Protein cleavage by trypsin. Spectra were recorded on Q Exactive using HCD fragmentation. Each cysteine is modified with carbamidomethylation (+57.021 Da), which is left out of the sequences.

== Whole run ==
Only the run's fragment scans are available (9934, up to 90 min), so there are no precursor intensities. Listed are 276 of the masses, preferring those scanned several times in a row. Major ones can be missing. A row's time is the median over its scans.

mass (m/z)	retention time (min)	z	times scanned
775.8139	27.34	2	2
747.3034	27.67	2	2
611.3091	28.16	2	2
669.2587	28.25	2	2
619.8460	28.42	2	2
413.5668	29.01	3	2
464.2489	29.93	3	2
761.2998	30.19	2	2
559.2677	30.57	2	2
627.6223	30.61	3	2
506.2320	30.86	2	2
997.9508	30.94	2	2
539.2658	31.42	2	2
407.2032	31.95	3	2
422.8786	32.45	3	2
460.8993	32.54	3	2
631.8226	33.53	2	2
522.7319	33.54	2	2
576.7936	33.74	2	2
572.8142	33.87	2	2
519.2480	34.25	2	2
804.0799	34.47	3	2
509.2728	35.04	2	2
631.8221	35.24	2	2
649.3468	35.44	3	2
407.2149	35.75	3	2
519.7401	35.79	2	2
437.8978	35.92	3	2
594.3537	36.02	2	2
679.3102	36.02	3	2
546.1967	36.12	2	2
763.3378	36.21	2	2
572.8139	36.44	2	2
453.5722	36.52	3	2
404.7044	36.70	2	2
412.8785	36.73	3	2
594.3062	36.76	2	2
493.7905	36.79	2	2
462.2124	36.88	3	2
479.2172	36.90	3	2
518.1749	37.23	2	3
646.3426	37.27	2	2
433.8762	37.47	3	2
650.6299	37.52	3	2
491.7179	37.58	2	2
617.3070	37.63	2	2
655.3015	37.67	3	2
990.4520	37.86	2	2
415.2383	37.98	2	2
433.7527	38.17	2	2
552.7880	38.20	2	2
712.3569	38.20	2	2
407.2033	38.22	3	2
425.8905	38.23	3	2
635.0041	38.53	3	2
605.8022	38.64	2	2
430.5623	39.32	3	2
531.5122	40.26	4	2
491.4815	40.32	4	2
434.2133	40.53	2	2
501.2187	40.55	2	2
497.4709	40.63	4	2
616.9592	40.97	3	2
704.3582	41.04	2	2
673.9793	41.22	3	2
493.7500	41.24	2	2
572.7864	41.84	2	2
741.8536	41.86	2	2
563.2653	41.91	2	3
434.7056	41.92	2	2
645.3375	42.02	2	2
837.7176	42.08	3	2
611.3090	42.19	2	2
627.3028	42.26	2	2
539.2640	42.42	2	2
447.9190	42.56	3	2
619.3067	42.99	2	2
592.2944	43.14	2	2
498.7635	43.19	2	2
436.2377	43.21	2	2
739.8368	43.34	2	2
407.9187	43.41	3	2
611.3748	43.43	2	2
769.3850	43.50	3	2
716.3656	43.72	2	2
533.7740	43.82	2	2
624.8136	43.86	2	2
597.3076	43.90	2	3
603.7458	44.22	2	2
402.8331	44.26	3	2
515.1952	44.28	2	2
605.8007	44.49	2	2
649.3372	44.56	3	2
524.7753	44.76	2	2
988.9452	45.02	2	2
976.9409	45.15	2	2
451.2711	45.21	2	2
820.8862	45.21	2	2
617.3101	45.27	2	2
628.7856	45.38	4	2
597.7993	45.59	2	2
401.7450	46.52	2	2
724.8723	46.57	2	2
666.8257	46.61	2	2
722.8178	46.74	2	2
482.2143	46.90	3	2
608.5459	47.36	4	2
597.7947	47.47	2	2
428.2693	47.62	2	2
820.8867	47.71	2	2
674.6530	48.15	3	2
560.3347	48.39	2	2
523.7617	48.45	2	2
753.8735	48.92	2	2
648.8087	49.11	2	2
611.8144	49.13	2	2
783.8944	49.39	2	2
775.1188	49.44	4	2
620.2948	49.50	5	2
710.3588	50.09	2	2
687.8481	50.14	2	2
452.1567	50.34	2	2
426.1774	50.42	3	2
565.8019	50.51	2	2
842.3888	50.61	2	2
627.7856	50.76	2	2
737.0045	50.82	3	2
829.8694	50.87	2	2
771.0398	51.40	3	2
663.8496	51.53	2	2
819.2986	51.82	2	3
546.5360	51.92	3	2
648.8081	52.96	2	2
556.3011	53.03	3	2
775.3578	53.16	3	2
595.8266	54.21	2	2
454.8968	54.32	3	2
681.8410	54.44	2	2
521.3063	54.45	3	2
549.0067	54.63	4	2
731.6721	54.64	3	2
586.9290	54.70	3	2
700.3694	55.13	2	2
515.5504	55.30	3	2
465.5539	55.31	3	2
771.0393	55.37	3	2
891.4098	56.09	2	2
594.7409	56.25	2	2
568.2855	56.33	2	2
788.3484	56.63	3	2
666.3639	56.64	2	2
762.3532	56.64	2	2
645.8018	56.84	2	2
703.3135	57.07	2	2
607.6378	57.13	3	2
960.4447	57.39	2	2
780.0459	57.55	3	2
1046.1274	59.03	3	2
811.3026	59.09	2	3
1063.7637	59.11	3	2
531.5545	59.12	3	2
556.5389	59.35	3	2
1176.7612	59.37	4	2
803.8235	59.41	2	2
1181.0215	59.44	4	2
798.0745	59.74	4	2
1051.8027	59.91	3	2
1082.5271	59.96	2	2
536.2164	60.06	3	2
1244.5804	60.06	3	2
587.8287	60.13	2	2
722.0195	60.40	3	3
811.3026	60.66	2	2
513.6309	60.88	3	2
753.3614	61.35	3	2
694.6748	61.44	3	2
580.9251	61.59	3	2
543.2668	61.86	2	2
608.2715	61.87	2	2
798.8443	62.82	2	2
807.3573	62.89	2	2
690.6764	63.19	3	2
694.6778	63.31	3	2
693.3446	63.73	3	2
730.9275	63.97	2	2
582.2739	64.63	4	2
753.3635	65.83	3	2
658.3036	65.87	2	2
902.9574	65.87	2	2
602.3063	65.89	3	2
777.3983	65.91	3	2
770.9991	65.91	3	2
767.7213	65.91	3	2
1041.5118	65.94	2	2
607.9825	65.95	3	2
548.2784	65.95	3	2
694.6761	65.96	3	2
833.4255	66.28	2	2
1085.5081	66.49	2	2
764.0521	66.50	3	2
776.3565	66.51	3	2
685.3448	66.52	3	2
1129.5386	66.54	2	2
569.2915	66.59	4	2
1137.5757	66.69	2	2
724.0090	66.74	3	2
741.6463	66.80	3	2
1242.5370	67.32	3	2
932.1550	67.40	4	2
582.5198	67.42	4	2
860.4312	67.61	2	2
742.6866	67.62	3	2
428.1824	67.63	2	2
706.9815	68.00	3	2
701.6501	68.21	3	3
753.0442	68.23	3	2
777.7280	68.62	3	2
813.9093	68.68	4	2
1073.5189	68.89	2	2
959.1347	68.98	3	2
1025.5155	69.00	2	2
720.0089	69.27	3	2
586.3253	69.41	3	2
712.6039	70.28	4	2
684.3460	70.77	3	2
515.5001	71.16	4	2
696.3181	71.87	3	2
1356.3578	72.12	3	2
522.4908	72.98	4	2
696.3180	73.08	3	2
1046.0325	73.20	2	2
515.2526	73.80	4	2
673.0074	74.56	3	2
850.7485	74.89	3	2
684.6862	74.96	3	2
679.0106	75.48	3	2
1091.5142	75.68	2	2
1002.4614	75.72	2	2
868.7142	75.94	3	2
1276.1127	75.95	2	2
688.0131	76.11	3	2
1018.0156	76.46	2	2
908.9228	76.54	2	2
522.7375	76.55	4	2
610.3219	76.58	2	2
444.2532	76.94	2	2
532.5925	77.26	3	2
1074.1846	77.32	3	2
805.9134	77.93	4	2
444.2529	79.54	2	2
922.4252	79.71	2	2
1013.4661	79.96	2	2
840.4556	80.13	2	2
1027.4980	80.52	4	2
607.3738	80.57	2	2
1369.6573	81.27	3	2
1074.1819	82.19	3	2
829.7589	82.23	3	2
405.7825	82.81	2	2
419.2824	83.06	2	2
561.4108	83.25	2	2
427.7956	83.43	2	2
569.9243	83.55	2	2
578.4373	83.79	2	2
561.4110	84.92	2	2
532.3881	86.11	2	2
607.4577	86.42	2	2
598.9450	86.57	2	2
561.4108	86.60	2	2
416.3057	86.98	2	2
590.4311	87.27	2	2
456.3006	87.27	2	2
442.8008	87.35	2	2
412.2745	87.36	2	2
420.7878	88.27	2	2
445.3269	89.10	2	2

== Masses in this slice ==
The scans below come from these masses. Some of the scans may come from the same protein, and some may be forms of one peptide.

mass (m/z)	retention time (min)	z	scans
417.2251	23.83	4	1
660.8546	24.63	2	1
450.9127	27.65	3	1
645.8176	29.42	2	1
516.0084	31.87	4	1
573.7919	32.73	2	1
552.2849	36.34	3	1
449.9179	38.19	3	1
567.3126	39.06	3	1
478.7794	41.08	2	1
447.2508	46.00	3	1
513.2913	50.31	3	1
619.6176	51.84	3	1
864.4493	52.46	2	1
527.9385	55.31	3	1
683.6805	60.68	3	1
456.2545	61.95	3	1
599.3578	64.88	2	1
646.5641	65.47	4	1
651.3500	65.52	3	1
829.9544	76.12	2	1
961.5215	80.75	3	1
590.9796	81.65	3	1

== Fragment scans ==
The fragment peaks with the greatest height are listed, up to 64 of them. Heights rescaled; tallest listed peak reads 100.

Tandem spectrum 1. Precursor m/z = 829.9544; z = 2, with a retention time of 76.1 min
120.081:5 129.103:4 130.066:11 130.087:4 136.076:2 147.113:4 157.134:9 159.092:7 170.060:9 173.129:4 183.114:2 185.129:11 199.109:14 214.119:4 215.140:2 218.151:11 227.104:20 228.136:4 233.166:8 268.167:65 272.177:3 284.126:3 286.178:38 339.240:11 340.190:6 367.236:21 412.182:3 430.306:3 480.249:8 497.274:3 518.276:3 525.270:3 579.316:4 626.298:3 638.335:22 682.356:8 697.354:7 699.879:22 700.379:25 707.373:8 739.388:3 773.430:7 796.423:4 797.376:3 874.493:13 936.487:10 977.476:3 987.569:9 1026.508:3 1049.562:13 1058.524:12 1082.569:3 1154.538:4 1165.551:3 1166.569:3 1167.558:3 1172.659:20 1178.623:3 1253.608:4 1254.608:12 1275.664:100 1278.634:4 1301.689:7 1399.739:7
First choice: LFPEGGAITVEDLVAK, almost certain, 99%
Labelled peaks: F immonium 120.081 | y1-18 129.103 | y1-17 130.087 | y1 147.113 | y2 218.151 | a2 233.166 | y4 430.306 | y14^2 699.879 | y14^2 13C 700.379 | y7 773.430 | y8 874.493 | y9 987.569 | y12 1172.659 | y13 1301.689

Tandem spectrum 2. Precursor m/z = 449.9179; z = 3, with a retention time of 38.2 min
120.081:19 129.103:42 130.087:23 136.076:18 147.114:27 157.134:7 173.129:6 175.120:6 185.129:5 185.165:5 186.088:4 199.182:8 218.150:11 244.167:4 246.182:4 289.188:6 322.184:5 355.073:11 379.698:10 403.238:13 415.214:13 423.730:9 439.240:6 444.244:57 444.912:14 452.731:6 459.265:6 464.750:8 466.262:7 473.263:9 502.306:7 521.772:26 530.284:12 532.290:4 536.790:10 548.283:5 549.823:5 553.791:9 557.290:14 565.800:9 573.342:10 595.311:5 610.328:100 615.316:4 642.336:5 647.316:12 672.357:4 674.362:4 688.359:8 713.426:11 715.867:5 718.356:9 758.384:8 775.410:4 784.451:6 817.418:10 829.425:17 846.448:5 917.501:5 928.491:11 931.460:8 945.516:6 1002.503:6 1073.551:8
First choice: KFRVEDAVNAAK, almost certain, 99%
Labelled peaks: F immonium 120.081 | y1-18 129.103 | y1-17 130.087 | y1 147.114 | int(NA) 186.088 | y2 218.150 | y3 289.188 | b5-17^2 322.184 | b6-17^2 379.698 | y4 403.238 | b7-17^2 415.214 | b7^2 423.730 | prec-17^3 444.244 | b8-17^2 464.750 | b8^2 473.263 | y5 502.306 | b9-17^2 521.772 | b9^2 530.284 | int(FRVE) 532.290 | y10^2 536.790 | b10-17^2 557.290 | b10^2 565.800 | y6 573.342 | y11^2 610.328 | y7 688.359 | b6-17 758.384 | b6 775.410 | y8 817.418 | b7-17 829.425 | b7 846.448 | b8-17 928.491 | b8 945.516

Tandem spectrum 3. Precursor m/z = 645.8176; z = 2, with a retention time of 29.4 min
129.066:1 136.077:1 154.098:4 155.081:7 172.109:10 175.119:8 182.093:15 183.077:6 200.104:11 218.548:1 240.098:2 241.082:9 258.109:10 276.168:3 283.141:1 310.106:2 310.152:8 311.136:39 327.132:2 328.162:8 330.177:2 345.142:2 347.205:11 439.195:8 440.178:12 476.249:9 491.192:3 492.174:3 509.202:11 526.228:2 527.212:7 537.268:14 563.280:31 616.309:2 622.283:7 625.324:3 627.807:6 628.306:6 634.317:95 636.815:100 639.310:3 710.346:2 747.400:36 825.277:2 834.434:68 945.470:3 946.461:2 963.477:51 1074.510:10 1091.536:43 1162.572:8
First choice: QAQESIASEATR, almost certain, 99%
Labelled peaks: a2 172.109 | y1 175.119 | b2-18 182.093 | b2-17 183.077 | b2 200.104 | int(QE-18) 240.098 | int(QE) 258.109 | y2 276.168 | b3-18 310.152 | b3-17 311.136 | int(QES-18) 327.132 | b3 328.162 | y3-17 330.177 | int(QES) 345.142 | y3 347.205 | b4-18 439.195 | b4-17 440.178 | y4 476.249 | b5-18 526.228 | b5-17 527.212 | y10-18^2 537.268 | y5 563.280 | y6-18 616.309 | y6 634.317 | prec-18^2 636.815 | b6-18 639.310 | b7-18 710.346 | y7 747.400 | y8 834.434 | y9-18 945.470 | y9 963.477 | y10-17 1074.510 | y10 1091.536 | y11 1162.572

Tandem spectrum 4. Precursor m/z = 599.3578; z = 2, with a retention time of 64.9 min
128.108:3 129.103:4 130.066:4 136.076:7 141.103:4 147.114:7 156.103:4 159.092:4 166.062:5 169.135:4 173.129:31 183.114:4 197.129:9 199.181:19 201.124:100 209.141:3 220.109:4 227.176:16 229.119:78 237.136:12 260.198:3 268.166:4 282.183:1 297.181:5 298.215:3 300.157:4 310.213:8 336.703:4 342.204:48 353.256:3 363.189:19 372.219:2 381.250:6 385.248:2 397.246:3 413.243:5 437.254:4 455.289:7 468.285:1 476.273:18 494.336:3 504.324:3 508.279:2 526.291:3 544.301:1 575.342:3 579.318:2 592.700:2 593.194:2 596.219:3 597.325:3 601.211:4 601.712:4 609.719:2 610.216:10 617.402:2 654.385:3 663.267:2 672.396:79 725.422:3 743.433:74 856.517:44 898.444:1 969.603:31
First choice: DILLAPVISEK, almost certain, 99%
Labelled peaks: y1-18 129.103 | y1 147.114 | int(PV-28) 169.135 | int(PV) 197.129 | int(IL-28) 199.181 | a2 201.124 | int(IL) 227.176 | b2 229.119 | int(APV) 268.166 | int(LAP) 282.183 | int(LLA) 298.215 | int(PVI) 310.213 | y6^2 336.703 | b3 342.204 | y3 363.189 | y7^2 372.219 | int(LAPV) 381.250 | int(PVIS) 397.246 | b4 455.289 | y4 476.273 | int(PVISE) 526.291 | y5 575.342 | y6-18 654.385 | y6 672.396 | y7-18 725.422 | y7 743.433 | y8 856.517 | y9 969.603

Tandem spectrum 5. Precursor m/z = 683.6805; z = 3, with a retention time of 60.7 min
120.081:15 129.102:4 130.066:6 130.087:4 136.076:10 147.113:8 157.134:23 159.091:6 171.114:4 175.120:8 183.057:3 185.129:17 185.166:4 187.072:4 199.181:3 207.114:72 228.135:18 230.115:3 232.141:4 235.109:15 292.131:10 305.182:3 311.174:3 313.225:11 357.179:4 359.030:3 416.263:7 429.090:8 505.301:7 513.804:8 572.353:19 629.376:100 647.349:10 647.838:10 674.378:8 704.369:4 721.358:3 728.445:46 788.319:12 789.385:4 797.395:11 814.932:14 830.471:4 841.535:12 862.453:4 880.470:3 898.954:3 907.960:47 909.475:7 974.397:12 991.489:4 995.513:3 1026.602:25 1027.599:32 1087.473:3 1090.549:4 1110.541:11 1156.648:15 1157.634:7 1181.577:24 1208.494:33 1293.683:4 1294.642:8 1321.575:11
First choice: SFGEFSTHEGEIVGGVIQR, highly likely, 90%
Labelled peaks: F immonium 120.081 | y1 175.120 | int(GE) 187.072 | a2 207.114 | b2 235.109 | b3 292.131 | y3 416.263 | y10-18^2 505.301 | y5 572.353 | y6 629.376 | y12^2 647.349 | y7 728.445 | y15^2 814.932 | y8 841.535 | y17-18^2 898.954 | y17^2 907.960 | y10 1027.599 | y11 1156.648 | b11 1208.494 | y12 1293.683 | b12 1321.575

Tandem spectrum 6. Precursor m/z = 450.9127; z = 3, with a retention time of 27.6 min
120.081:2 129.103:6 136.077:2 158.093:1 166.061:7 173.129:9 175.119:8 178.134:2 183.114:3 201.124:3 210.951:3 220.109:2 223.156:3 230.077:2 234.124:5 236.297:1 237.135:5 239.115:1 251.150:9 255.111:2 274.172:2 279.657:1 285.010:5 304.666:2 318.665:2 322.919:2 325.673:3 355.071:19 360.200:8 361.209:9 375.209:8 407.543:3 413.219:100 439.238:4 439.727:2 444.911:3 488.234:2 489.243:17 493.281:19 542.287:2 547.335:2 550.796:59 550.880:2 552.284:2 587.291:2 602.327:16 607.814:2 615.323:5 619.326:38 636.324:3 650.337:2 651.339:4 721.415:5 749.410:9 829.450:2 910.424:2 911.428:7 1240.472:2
First choice: LHDRAGVLENAR, almost certain, 99%
Labelled peaks: y1-17 158.093 | y1 175.119 | a2 223.156 | b2 251.150 | b6^2 325.673 | y3 360.200 | b7^2 375.209 | y11^3 413.219 | prec-18^3 444.911 | y4 489.243 | y9^2 493.281 | y10-17^2 542.287 | y10^2 550.796 | y5 602.327 | y11^2 619.326 | b6 650.337 | a7 721.415 | b7 749.410 | y8 829.450

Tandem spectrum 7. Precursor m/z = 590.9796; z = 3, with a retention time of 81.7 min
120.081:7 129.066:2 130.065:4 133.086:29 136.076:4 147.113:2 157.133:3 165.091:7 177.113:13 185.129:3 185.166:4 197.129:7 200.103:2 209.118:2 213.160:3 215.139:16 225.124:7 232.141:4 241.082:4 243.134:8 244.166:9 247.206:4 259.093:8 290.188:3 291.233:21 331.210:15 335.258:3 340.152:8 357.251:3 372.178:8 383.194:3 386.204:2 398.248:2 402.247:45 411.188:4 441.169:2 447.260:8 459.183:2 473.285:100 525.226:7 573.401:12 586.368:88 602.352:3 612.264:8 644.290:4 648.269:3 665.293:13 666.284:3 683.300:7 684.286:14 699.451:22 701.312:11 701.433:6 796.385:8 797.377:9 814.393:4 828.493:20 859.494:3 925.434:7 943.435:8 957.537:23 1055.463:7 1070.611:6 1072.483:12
First choice: EIDANSAIEEIIAAVRG, almost certain, 99%
Labelled peaks: int(AI-28) 157.133 | int(AI) 185.129 | a2 215.139 | b2-18 225.124 | y2 232.141 | int(EE-18) 241.082 | b2 243.134 | int(EE) 259.093 | y3 331.210 | b3-18 340.152 | int(IEE) 372.178 | int(NSAI) 386.204 | int(AAVR) 398.248 | y4 402.247 | b4-18 411.188 | y5 473.285 | b5-18 525.226 | y6 586.368 | b6-18 612.264 | b7-18 683.300 | b7-17 684.286 | y7 699.451 | b7 701.312 | b8-18 796.385 | b8-17 797.377 | b8 814.393 | y8 828.493 | b9-18 925.434 | b9 943.435 | y9 957.537 | b10-17 1055.463 | y10 1070.611 | b10 1072.483

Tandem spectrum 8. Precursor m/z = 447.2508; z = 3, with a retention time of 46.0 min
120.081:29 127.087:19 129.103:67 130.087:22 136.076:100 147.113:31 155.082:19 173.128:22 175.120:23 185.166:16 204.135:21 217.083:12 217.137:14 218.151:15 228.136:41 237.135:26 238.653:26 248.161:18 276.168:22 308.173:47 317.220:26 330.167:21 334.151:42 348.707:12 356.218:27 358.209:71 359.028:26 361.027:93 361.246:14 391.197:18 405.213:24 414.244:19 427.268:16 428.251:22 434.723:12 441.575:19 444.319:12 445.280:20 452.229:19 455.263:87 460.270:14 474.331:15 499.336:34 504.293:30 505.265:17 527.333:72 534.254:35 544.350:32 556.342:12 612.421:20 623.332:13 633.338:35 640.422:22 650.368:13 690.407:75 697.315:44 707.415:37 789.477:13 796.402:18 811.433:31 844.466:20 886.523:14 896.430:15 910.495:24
First choice: KGPFVDDHLLAK, highly likely, 90%
Labelled peaks: F immonium 120.081 | y1-18 129.103 | y1-17 130.087 | y1 147.113 | y2 218.151 | y6^2 348.707 | prec-17^3 441.575 | y4 444.319 | b9^2 505.265 | y7 811.433 | b8 896.430 | y8 910.495

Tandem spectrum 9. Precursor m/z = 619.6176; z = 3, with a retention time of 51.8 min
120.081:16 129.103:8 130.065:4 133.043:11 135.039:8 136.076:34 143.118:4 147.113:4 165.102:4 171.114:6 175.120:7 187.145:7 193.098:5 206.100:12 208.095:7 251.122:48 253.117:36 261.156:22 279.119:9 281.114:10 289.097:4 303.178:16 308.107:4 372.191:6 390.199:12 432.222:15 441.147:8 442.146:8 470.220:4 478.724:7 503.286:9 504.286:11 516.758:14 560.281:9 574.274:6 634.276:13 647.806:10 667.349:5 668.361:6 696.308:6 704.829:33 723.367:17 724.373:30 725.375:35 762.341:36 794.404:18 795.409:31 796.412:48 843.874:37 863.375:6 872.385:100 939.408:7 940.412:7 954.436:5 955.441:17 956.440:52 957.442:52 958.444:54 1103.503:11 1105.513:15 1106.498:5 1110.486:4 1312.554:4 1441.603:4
First choice: LGYDNFDRELSDEQR, almost certain, 99%
Labelled peaks: F immonium 120.081 | Y immonium 136.076 | a2 143.118 | b2 171.114 | y1 175.120 | y2 303.178 | y3 432.222 | y8^2 516.758 | y9^2 574.274 | y5 634.276 | y10^2 647.806 | y11^2 704.829 | y12^2 762.341 | y13^2 843.874 | y14-18^2 863.375 | y14^2 872.385 | b9 1110.486

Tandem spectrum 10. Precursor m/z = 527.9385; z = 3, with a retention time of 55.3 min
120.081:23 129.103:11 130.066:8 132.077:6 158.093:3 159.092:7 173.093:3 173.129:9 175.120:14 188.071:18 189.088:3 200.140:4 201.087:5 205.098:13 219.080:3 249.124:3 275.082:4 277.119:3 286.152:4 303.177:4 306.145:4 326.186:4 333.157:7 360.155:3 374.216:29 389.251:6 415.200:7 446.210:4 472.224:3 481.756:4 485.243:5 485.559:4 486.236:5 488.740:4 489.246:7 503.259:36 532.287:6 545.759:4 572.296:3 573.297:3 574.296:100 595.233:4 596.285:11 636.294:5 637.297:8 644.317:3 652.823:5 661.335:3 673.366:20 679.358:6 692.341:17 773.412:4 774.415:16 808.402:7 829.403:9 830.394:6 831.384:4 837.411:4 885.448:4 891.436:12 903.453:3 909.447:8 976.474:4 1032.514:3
First choice: AKNAFFETVAEAQR, almost certain, 99%
Labelled peaks: F immonium 120.081 | y1-17 158.093 | int(AE-28) 173.093 | y1 175.120 | b2 200.140 | int(AE) 201.087 | int(FE-28) 249.124 | int(FE) 277.119 | y2-17 286.152 | y2 303.177 | int(NAF) 333.157 | y3 374.216 | y4-17 486.236 | y4 503.259 | b5 532.287 | y5 574.296 | b11-17^2 596.285 | y6 673.366 | b6 679.358 | y7 774.415 | b7 808.402 | y8-18 885.448 | b8-18 891.436 | y8 903.453 | b8 909.447 | y9-18 1032.514

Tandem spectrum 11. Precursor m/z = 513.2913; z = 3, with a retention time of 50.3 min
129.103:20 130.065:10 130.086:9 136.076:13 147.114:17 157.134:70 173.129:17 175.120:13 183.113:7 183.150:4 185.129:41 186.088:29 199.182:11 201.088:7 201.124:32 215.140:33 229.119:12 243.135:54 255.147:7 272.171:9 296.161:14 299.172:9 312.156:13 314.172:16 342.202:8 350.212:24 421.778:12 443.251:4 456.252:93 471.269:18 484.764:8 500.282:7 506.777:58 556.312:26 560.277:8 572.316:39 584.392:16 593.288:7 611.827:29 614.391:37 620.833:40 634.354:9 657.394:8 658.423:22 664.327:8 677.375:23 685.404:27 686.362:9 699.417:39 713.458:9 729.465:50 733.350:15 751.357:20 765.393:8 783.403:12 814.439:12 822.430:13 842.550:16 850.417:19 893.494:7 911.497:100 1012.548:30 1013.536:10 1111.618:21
First choice: ALIEVTPDDRPALK, almost certain, 99%
Labelled peaks: y1-18 129.103 | y1-17 130.086 | y1 147.114 | a2 157.134 | int(VT-28) 173.129 | int(VT-18) 183.113 | b2 185.129 | int(VT) 201.124 | int(IE-28) 215.140 | int(EV) 229.119 | int(IE) 243.135 | int(IEV) 342.202 | y6^2 350.212 | int(IEVT) 443.251 | y8^2 456.252 | y9^2 506.777 | y10^2 556.312 | y5 584.392 | y11-18^2 611.827 | y11^2 620.833 | y12^2 677.375 | y6 699.417 | y7 814.439 | y8-18 893.494 | y8 911.497 | y9 1012.548 | y10 1111.618

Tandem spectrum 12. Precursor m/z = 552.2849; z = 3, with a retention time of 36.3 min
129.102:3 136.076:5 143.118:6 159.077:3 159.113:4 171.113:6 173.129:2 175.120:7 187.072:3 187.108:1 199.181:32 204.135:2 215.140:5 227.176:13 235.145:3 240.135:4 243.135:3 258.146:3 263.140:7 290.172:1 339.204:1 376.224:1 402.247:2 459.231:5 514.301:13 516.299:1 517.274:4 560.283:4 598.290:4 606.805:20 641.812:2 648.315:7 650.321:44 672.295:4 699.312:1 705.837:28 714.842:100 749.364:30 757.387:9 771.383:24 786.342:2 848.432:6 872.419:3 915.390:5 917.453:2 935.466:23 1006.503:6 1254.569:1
First choice: LLESPSRDGGEPIER, almost certain, 99%
Labelled peaks: int(GE-28) 159.077 | y1 175.120 | int(GE) 187.072 | a2 199.181 | int(LE-28) 215.140 | b2 227.176 | int(LE) 243.135 | y4 514.301 | y11-17^2 598.290 | y11^2 606.805 | y12-17^2 641.812 | y12^2 650.321 | y13-18^2 705.837 | y13^2 714.842 | y7 757.387 | y14^2 771.383 | y8 872.419

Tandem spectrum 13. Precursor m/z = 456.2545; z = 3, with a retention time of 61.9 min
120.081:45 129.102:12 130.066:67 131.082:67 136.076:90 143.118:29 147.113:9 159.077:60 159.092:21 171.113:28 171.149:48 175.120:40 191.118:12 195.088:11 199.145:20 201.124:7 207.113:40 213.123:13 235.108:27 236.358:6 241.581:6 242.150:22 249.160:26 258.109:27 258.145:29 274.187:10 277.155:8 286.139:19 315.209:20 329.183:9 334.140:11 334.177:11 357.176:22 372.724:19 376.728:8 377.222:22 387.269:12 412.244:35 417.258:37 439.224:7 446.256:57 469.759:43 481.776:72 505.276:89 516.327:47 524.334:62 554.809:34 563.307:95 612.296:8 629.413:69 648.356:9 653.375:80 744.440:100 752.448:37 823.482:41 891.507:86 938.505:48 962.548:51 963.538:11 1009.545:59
First choice: AGLYAFDLVNKR, almost certain, 99%
Labelled peaks: F immonium 120.081 | Y immonium 136.076 | int(GL-28) 143.118 | int(GL) 171.113 | y1 175.120 | int(YA-28) 207.113 | int(YA) 235.108 | b3 242.150 | int(LY-28) 249.160 | int(LY) 277.155 | y5^2 315.209 | int(AFD) 334.140 | int(GLY) 334.177 | y6^2 372.724 | y3 417.258 | y7^2 446.256 | y8^2 481.776 | y4 516.327 | y9^2 563.307 | y5 629.413 | y11^2 648.356 | y6 744.440 | y7 891.507 | y8 962.548

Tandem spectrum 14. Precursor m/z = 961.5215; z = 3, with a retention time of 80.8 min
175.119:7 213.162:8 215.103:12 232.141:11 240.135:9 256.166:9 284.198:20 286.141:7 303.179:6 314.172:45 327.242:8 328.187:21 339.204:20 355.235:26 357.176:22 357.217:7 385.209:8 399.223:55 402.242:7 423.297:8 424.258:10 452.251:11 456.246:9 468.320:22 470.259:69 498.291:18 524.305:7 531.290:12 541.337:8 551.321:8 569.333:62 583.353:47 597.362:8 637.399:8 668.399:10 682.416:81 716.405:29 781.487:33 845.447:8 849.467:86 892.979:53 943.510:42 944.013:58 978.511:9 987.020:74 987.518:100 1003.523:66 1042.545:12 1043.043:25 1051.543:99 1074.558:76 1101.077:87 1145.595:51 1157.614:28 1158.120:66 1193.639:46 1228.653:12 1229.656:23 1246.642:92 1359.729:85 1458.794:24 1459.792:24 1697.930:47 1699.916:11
First choice: VDVLAALVESTSPAAVITAAGTEGKEVAGR, almost certain, 99%
Labelled peaks: y1 175.119 | int(VL) 213.162 | b2 215.103 | y2 232.141 | int(PAA) 240.135 | int(LAA) 256.166 | int(VLA) 284.198 | int(TSP) 286.141 | y3 303.179 | b3 314.172 | int(DVL) 328.187 | int(PAAV) 339.204 | int(VLAA) 355.235 | int(TSPA) 357.176 | int(KEV) 357.217 | int(DVLA) 399.223 | y4 402.242 | b5 498.291 | y5 531.290 | a6 541.337 | b6-18 551.321 | b6 569.333 | b7 682.416 | y7 716.405 | b8 781.487 | y8 845.447 | y18^2 849.467 | y19^2 892.979 | y20^2 943.510 | y20^2 13C 944.013 | y21-17^2 978.511 | y21^2 987.020 | y21^2 13C 987.518 | y10 1003.523 | y22-18^2 1042.545 | y22-18^2 13C 1043.043 | y22^2 1051.543 | y11 1074.558 | y23^2 1101.077 | y12 1145.595 | y24^2 1157.614 | y24^2 13C 1158.120 | y26^2 1228.653 | y13 1246.642 | y14 1359.729 | y15 1458.794 | y15 13C 1459.792 | y18 1697.930

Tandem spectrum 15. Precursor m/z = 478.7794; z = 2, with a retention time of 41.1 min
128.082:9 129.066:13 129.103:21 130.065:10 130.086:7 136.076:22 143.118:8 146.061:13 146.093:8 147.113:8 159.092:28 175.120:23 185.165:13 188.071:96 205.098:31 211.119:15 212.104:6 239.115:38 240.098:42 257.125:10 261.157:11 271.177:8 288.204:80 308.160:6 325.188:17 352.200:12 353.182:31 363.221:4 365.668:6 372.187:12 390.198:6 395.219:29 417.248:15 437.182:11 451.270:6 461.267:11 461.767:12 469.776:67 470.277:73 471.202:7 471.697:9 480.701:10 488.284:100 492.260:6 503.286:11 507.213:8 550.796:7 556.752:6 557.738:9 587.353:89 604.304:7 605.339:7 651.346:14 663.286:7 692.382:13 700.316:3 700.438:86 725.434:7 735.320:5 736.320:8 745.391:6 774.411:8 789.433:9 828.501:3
First choice: QQIVAELR, almost certain, 99%
Labelled peaks: y1 175.120 | b2-18 239.115 | b2-17 240.098 | b2 257.125 | y2-17 271.177 | y2 288.204 | b3-18 352.200 | b3-17 353.182 | y3 417.248 | b4-18 451.270 | prec-18^2 469.776 | y4-18 470.277 | y4 488.284 | y5 587.353 | b6-18 651.346 | y6 700.438 | y7 828.501

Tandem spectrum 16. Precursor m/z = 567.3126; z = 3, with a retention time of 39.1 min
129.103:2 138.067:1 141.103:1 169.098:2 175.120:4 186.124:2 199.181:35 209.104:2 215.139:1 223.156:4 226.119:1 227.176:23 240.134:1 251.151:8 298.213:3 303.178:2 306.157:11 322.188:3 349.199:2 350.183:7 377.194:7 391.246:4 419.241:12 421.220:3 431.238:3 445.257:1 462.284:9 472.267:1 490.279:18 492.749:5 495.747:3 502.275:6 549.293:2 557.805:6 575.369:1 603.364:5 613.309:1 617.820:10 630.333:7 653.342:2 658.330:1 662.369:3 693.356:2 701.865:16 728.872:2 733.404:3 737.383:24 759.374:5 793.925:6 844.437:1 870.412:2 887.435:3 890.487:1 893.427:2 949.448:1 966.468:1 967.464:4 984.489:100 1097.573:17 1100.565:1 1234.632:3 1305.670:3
First choice: ILAPAHLPQEQAQQR, almost certain, 99%
Labelled peaks: int(AP-28) 141.103 | int(AP) 169.098 | y1 175.120 | a2 199.181 | int(AH) 209.104 | int(HL-28) 223.156 | int(PQ) 226.119 | b2 227.176 | int(APA) 240.134 | int(HL) 251.151 | b3 298.213 | y2 303.178 | int(PAH) 306.157 | int(AHL) 322.188 | int(APAH) 377.194 | int(PAHL) 419.241 | y3 431.238 | y8^2 492.749 | y4 502.275 | y9^2 549.293 | a6 575.369 | b6 603.364 | y5-17 613.309 | y10^2 617.820 | y5 630.333 | y11^2 653.342 | y12-17^2 693.356 | y12^2 701.865 | y13-17^2 728.872 | y13^2 737.383 | y6 759.374 | y14^2 793.925 | y7-17 870.412 | y7 887.435 | y8-17 967.464 | y8 984.489 | y9 1097.573 | y10 1234.632 | y11 1305.670

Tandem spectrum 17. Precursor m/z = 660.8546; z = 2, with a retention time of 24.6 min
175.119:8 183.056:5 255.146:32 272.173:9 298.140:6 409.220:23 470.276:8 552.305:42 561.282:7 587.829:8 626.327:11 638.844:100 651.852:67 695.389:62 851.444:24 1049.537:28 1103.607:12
First choice: (ac)-SAPTARPQPTPR, highly likely, 90%
Labelled peaks: y1 175.119 | y2-17 255.146 | y2 272.173 | b3 298.140 | y4 470.276 | y10-17^2 552.305 | y11-17^2 587.829 | b6 626.327 | prec-18^2 651.852 | y6 695.389 | b8 851.444 | b10 1049.537 | y10-17 1103.607

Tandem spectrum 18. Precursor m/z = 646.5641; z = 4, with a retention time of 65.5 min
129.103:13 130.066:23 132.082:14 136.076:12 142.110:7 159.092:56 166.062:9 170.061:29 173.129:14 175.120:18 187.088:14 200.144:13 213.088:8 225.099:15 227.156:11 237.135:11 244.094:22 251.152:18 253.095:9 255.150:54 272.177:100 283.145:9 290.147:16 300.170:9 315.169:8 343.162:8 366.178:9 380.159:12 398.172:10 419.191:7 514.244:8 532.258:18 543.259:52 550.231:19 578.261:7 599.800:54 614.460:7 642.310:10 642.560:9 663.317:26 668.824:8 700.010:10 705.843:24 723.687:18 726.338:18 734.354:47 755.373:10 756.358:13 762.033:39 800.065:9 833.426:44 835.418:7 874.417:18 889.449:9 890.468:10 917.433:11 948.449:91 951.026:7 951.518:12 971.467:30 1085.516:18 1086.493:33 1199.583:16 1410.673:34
First choice: WIDAGVGCSKVPDIHDVALMEDR, almost certain, 99%
Labelled peaks: W immonium 159.092 | y1 175.120 | int(PD) 213.088 | int(HD-28) 225.099 | int(DAG) 244.094 | int(IH) 251.152 | int(HD) 253.095 | a2 272.177 | y2 290.147 | b2 300.170 | int(DAGV) 343.162 | int(DIH) 366.178 | y3 419.191 | b5 543.259 | y4 550.231 | int(PDIHD) 578.261 | y10^2 599.800 | prec-17^4 642.310 | prec-17^4 13C 642.560 | y5 663.317 | y19^3 700.010 | y12^2 705.843 | y20^3 723.687 | y6 734.354 | y13^2 755.373 | y21^3 762.033 | y7 833.426 | y8 948.449 | y17^2 971.467 | y9 1085.516 | y12 1410.673

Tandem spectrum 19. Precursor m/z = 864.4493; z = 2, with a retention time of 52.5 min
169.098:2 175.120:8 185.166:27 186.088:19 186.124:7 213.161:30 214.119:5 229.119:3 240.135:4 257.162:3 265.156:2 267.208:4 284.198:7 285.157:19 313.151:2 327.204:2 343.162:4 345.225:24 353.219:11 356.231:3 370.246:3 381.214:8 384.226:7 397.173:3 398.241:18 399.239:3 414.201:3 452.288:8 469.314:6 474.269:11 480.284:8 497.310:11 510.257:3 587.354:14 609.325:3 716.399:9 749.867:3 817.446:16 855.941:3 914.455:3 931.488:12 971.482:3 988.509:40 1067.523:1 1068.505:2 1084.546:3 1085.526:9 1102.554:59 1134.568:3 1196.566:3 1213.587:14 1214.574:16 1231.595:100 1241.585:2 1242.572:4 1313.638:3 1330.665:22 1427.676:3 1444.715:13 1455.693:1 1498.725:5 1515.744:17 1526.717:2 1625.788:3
First choice: LVANVENGNTELEGLR, almost certain, 99%
Labelled peaks: y1 175.120 | a2 185.166 | int(AN) 186.088 | int(NV-28) 186.124 | b2 213.161 | int(NV) 214.119 | int(VE) 229.119 | b3 284.198 | int(VAN) 285.157 | int(NVE) 343.162 | y3 345.225 | a4 370.246 | b4-17 381.214 | int(VANV) 384.226 | b4 398.241 | int(ANVE) 414.201 | a5 469.314 | y4 474.269 | b5-17 480.284 | b5 497.310 | y5 587.354 | b6-17 609.325 | y6 716.399 | y14-17^2 749.867 | y7 817.446 | prec-17^2 855.941 | y8-17 914.455 | y8 931.488 | y9-17 971.482 | y9 988.509 | y10-18 1084.546 | y10-17 1085.526 | y10 1102.554 | y11-18 1213.587 | y11-17 1214.574 | y11 1231.595 | y12-17 1313.638 | y12 1330.665 | y13-17 1427.676 | y13 1444.715 | y14-17 1498.725 | y14 1515.744

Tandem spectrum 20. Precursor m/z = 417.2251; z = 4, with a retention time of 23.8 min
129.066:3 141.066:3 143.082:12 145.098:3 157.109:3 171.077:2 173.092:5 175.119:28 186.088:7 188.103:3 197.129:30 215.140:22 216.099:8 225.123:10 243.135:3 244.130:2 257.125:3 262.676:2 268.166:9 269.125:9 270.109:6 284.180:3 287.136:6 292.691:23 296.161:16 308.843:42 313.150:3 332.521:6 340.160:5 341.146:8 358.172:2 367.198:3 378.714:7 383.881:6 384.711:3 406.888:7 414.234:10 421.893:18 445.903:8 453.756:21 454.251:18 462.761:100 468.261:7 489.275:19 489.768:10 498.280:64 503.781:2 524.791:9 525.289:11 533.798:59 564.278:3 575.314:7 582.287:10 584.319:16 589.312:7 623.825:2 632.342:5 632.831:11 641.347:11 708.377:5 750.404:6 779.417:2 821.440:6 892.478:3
First choice: ELAANTAAPAGDRPRR, almost certain, 99%
Labelled peaks: int(AG) 129.066 | int(AA) 143.082 | int(TA-28) 145.098 | y1-18 157.109 | int(TA) 173.092 | y1 175.119 | int(AN) 186.088 | int(NT-28) 188.103 | a2 215.140 | int(NT) 216.099 | b2-18 225.123 | b2 243.135 | int(TAA) 244.130 | int(AAN) 257.125 | int(ANT-18) 269.125 | y4-17^2 284.180 | int(ANT) 287.136 | y4^2 292.691 | b3-18 296.161 | y8^3 308.843 | y9^3 332.521 | int(PAGD) 341.146 | int(AANT) 358.172 | b4-18 367.198 | y6^2 378.714 | y7^2 414.234 | y8-18^2 453.756 | y8-17^2 454.251 | y8^2 462.761 | y9-18^2 489.275 | y9-17^2 489.768 | y9^2 498.280 | y10-18^2 524.791 | y10-17^2 525.289 | y10^2 533.798 | y11-18^2 575.314 | b6-18 582.287 | y11^2 584.319 | y12-18^2 632.342 | y12-17^2 632.831 | y12^2 641.347

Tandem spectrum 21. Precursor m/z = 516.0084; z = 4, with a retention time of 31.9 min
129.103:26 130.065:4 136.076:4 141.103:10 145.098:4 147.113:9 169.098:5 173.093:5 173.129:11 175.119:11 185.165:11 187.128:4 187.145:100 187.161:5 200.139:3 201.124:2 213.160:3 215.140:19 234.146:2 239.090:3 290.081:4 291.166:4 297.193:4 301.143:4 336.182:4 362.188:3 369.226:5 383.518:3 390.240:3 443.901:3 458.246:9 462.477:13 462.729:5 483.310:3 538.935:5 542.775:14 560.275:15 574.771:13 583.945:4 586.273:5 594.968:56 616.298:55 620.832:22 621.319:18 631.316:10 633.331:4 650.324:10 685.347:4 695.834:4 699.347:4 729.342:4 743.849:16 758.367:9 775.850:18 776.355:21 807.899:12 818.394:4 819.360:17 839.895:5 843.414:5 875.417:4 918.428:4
First choice: TLPAKCELPM(ox)RDNEVGSK, almost certain, 99%
Labelled peaks: y1-18 129.103 | int(PA-28) 141.103 | y1 147.113 | int(PA) 169.098 | a2 187.145 | int(AK) 200.139 | b2 215.140 | y2 234.146 | int(CE) 290.081 | y3 291.166 | int(PAK) 297.193 | b6^2 336.182 | y10^3 383.518 | y4 390.240 | y16^4 462.477 | y16^4 13C 462.729 | y10-64^2 542.775 | y14^3 560.275 | y10^2 574.771 | y15^3 583.945 | y16^3 616.298 | y11^2 631.316 | y6 633.331 | y12^2 695.834 | int(PAKCEL) 699.347 | y13-64^2 743.849 | y13^2 775.850 | y13^2 13C 776.355 | y14-64^2 807.899 | y14^2 839.895 | y15-64^2 843.414 | y15^2 875.417

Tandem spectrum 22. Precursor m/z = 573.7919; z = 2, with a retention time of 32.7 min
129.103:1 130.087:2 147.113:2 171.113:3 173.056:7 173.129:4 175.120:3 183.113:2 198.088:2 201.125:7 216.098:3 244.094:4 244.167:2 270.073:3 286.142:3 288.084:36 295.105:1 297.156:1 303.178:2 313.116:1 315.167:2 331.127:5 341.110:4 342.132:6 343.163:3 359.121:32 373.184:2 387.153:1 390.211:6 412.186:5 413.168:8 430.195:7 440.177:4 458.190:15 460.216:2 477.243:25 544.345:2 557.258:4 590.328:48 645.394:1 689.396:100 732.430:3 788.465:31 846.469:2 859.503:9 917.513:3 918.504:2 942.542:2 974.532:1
First choice: DGDAVVISSGAR, almost certain, 99%
Labelled peaks: int(AV) 171.113 | b2 173.056 | int(IS-28) 173.129 | y1 175.120 | int(IS-18) 183.113 | int(SGA-18) 198.088 | int(IS) 201.125 | int(SGA) 216.098 | int(GDA) 244.094 | b3-18 270.073 | int(DAV) 286.142 | b3 288.084 | y3 303.178 | a4 331.127 | b4-18 341.110 | int(GDAV) 343.163 | b4 359.121 | y4-17 373.184 | y4 390.211 | a5 430.195 | b5-18 440.177 | b5 458.190 | y5-17 460.216 | y5 477.243 | b6 557.258 | y6 590.328 | y7 689.396 | y8 788.465 | y9 859.503 | y10 974.532

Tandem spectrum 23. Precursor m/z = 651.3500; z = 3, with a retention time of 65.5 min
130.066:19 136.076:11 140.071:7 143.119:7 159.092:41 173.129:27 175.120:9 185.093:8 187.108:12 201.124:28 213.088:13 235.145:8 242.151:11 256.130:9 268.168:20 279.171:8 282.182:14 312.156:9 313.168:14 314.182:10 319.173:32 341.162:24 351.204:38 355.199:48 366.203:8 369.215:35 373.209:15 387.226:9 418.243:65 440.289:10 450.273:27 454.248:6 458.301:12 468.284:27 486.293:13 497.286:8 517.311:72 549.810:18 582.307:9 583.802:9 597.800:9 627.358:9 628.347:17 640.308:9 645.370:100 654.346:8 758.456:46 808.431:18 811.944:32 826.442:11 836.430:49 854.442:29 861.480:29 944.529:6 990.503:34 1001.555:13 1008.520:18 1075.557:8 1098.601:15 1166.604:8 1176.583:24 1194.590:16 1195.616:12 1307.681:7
First choice: ETVGDRPVPGWLQVVGSR, almost certain, 99%
Labelled peaks: W immonium 159.092 | int(TV-28) 173.129 | y1 175.120 | int(TV) 201.124 | b2-18 213.088 | int(LQ) 242.151 | b3-18 312.156 | y6-18^2 314.182 | y3 319.173 | int(PGW) 341.162 | int(PVPG) 351.204 | y4 418.243 | int(LQVV) 440.289 | int(PGWL) 454.248 | y5 517.311 | y10^2 549.810 | int(PGWLQ) 582.307 | b11^2 597.800 | y6-18 627.358 | y6-17 628.347 | b6-18 640.308 | y6 645.370 | b12^2 654.346 | y7 758.456 | b15-18^2 808.431 | y15^2 811.944 | a8 826.442 | b8-18 836.430 | b8 854.442 | y16^2 861.480 | y8 944.529 | b10-18 990.503 | y9 1001.555 | b10 1008.520 | y10 1098.601 | a11 1166.604 | b11-18 1176.583 | b11 1194.590 | b12 1307.681

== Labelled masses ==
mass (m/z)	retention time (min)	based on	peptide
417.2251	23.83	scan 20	ELAANTAAPAGDRPRR
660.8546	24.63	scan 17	(ac)-SAPTARPQPTPR
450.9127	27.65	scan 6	LHDRAGVLENAR
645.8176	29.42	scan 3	QAQESIASEATR
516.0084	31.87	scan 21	TLPAKCELPM(ox)RDNEVGSK
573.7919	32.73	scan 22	DGDAVVISSGAR
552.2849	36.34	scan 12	LLESPSRDGGEPIER
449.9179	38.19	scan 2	KFRVEDAVNAAK
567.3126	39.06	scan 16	ILAPAHLPQEQAQQR
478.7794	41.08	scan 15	QQIVAELR
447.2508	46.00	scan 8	KGPFVDDHLLAK
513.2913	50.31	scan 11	ALIEVTPDDRPALK
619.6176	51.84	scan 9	LGYDNFDRELSDEQR
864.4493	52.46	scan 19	LVANVENGNTELEGLR
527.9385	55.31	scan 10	AKNAFFETVAEAQR
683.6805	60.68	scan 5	SFGEFSTHEGEIVGGVIQR
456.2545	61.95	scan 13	AGLYAFDLVNKR
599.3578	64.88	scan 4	DILLAPVISEK
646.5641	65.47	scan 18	WIDAGVGCSKVPDIHDVALMEDR
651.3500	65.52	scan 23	ETVGDRPVPGWLQVVGSR
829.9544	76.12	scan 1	LFPEGGAITVEDLVAK
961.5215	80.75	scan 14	VDVLAALVESTSPAAVITAAGTEGKEVAGR
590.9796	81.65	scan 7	EIDANSAIEEIIAAVRG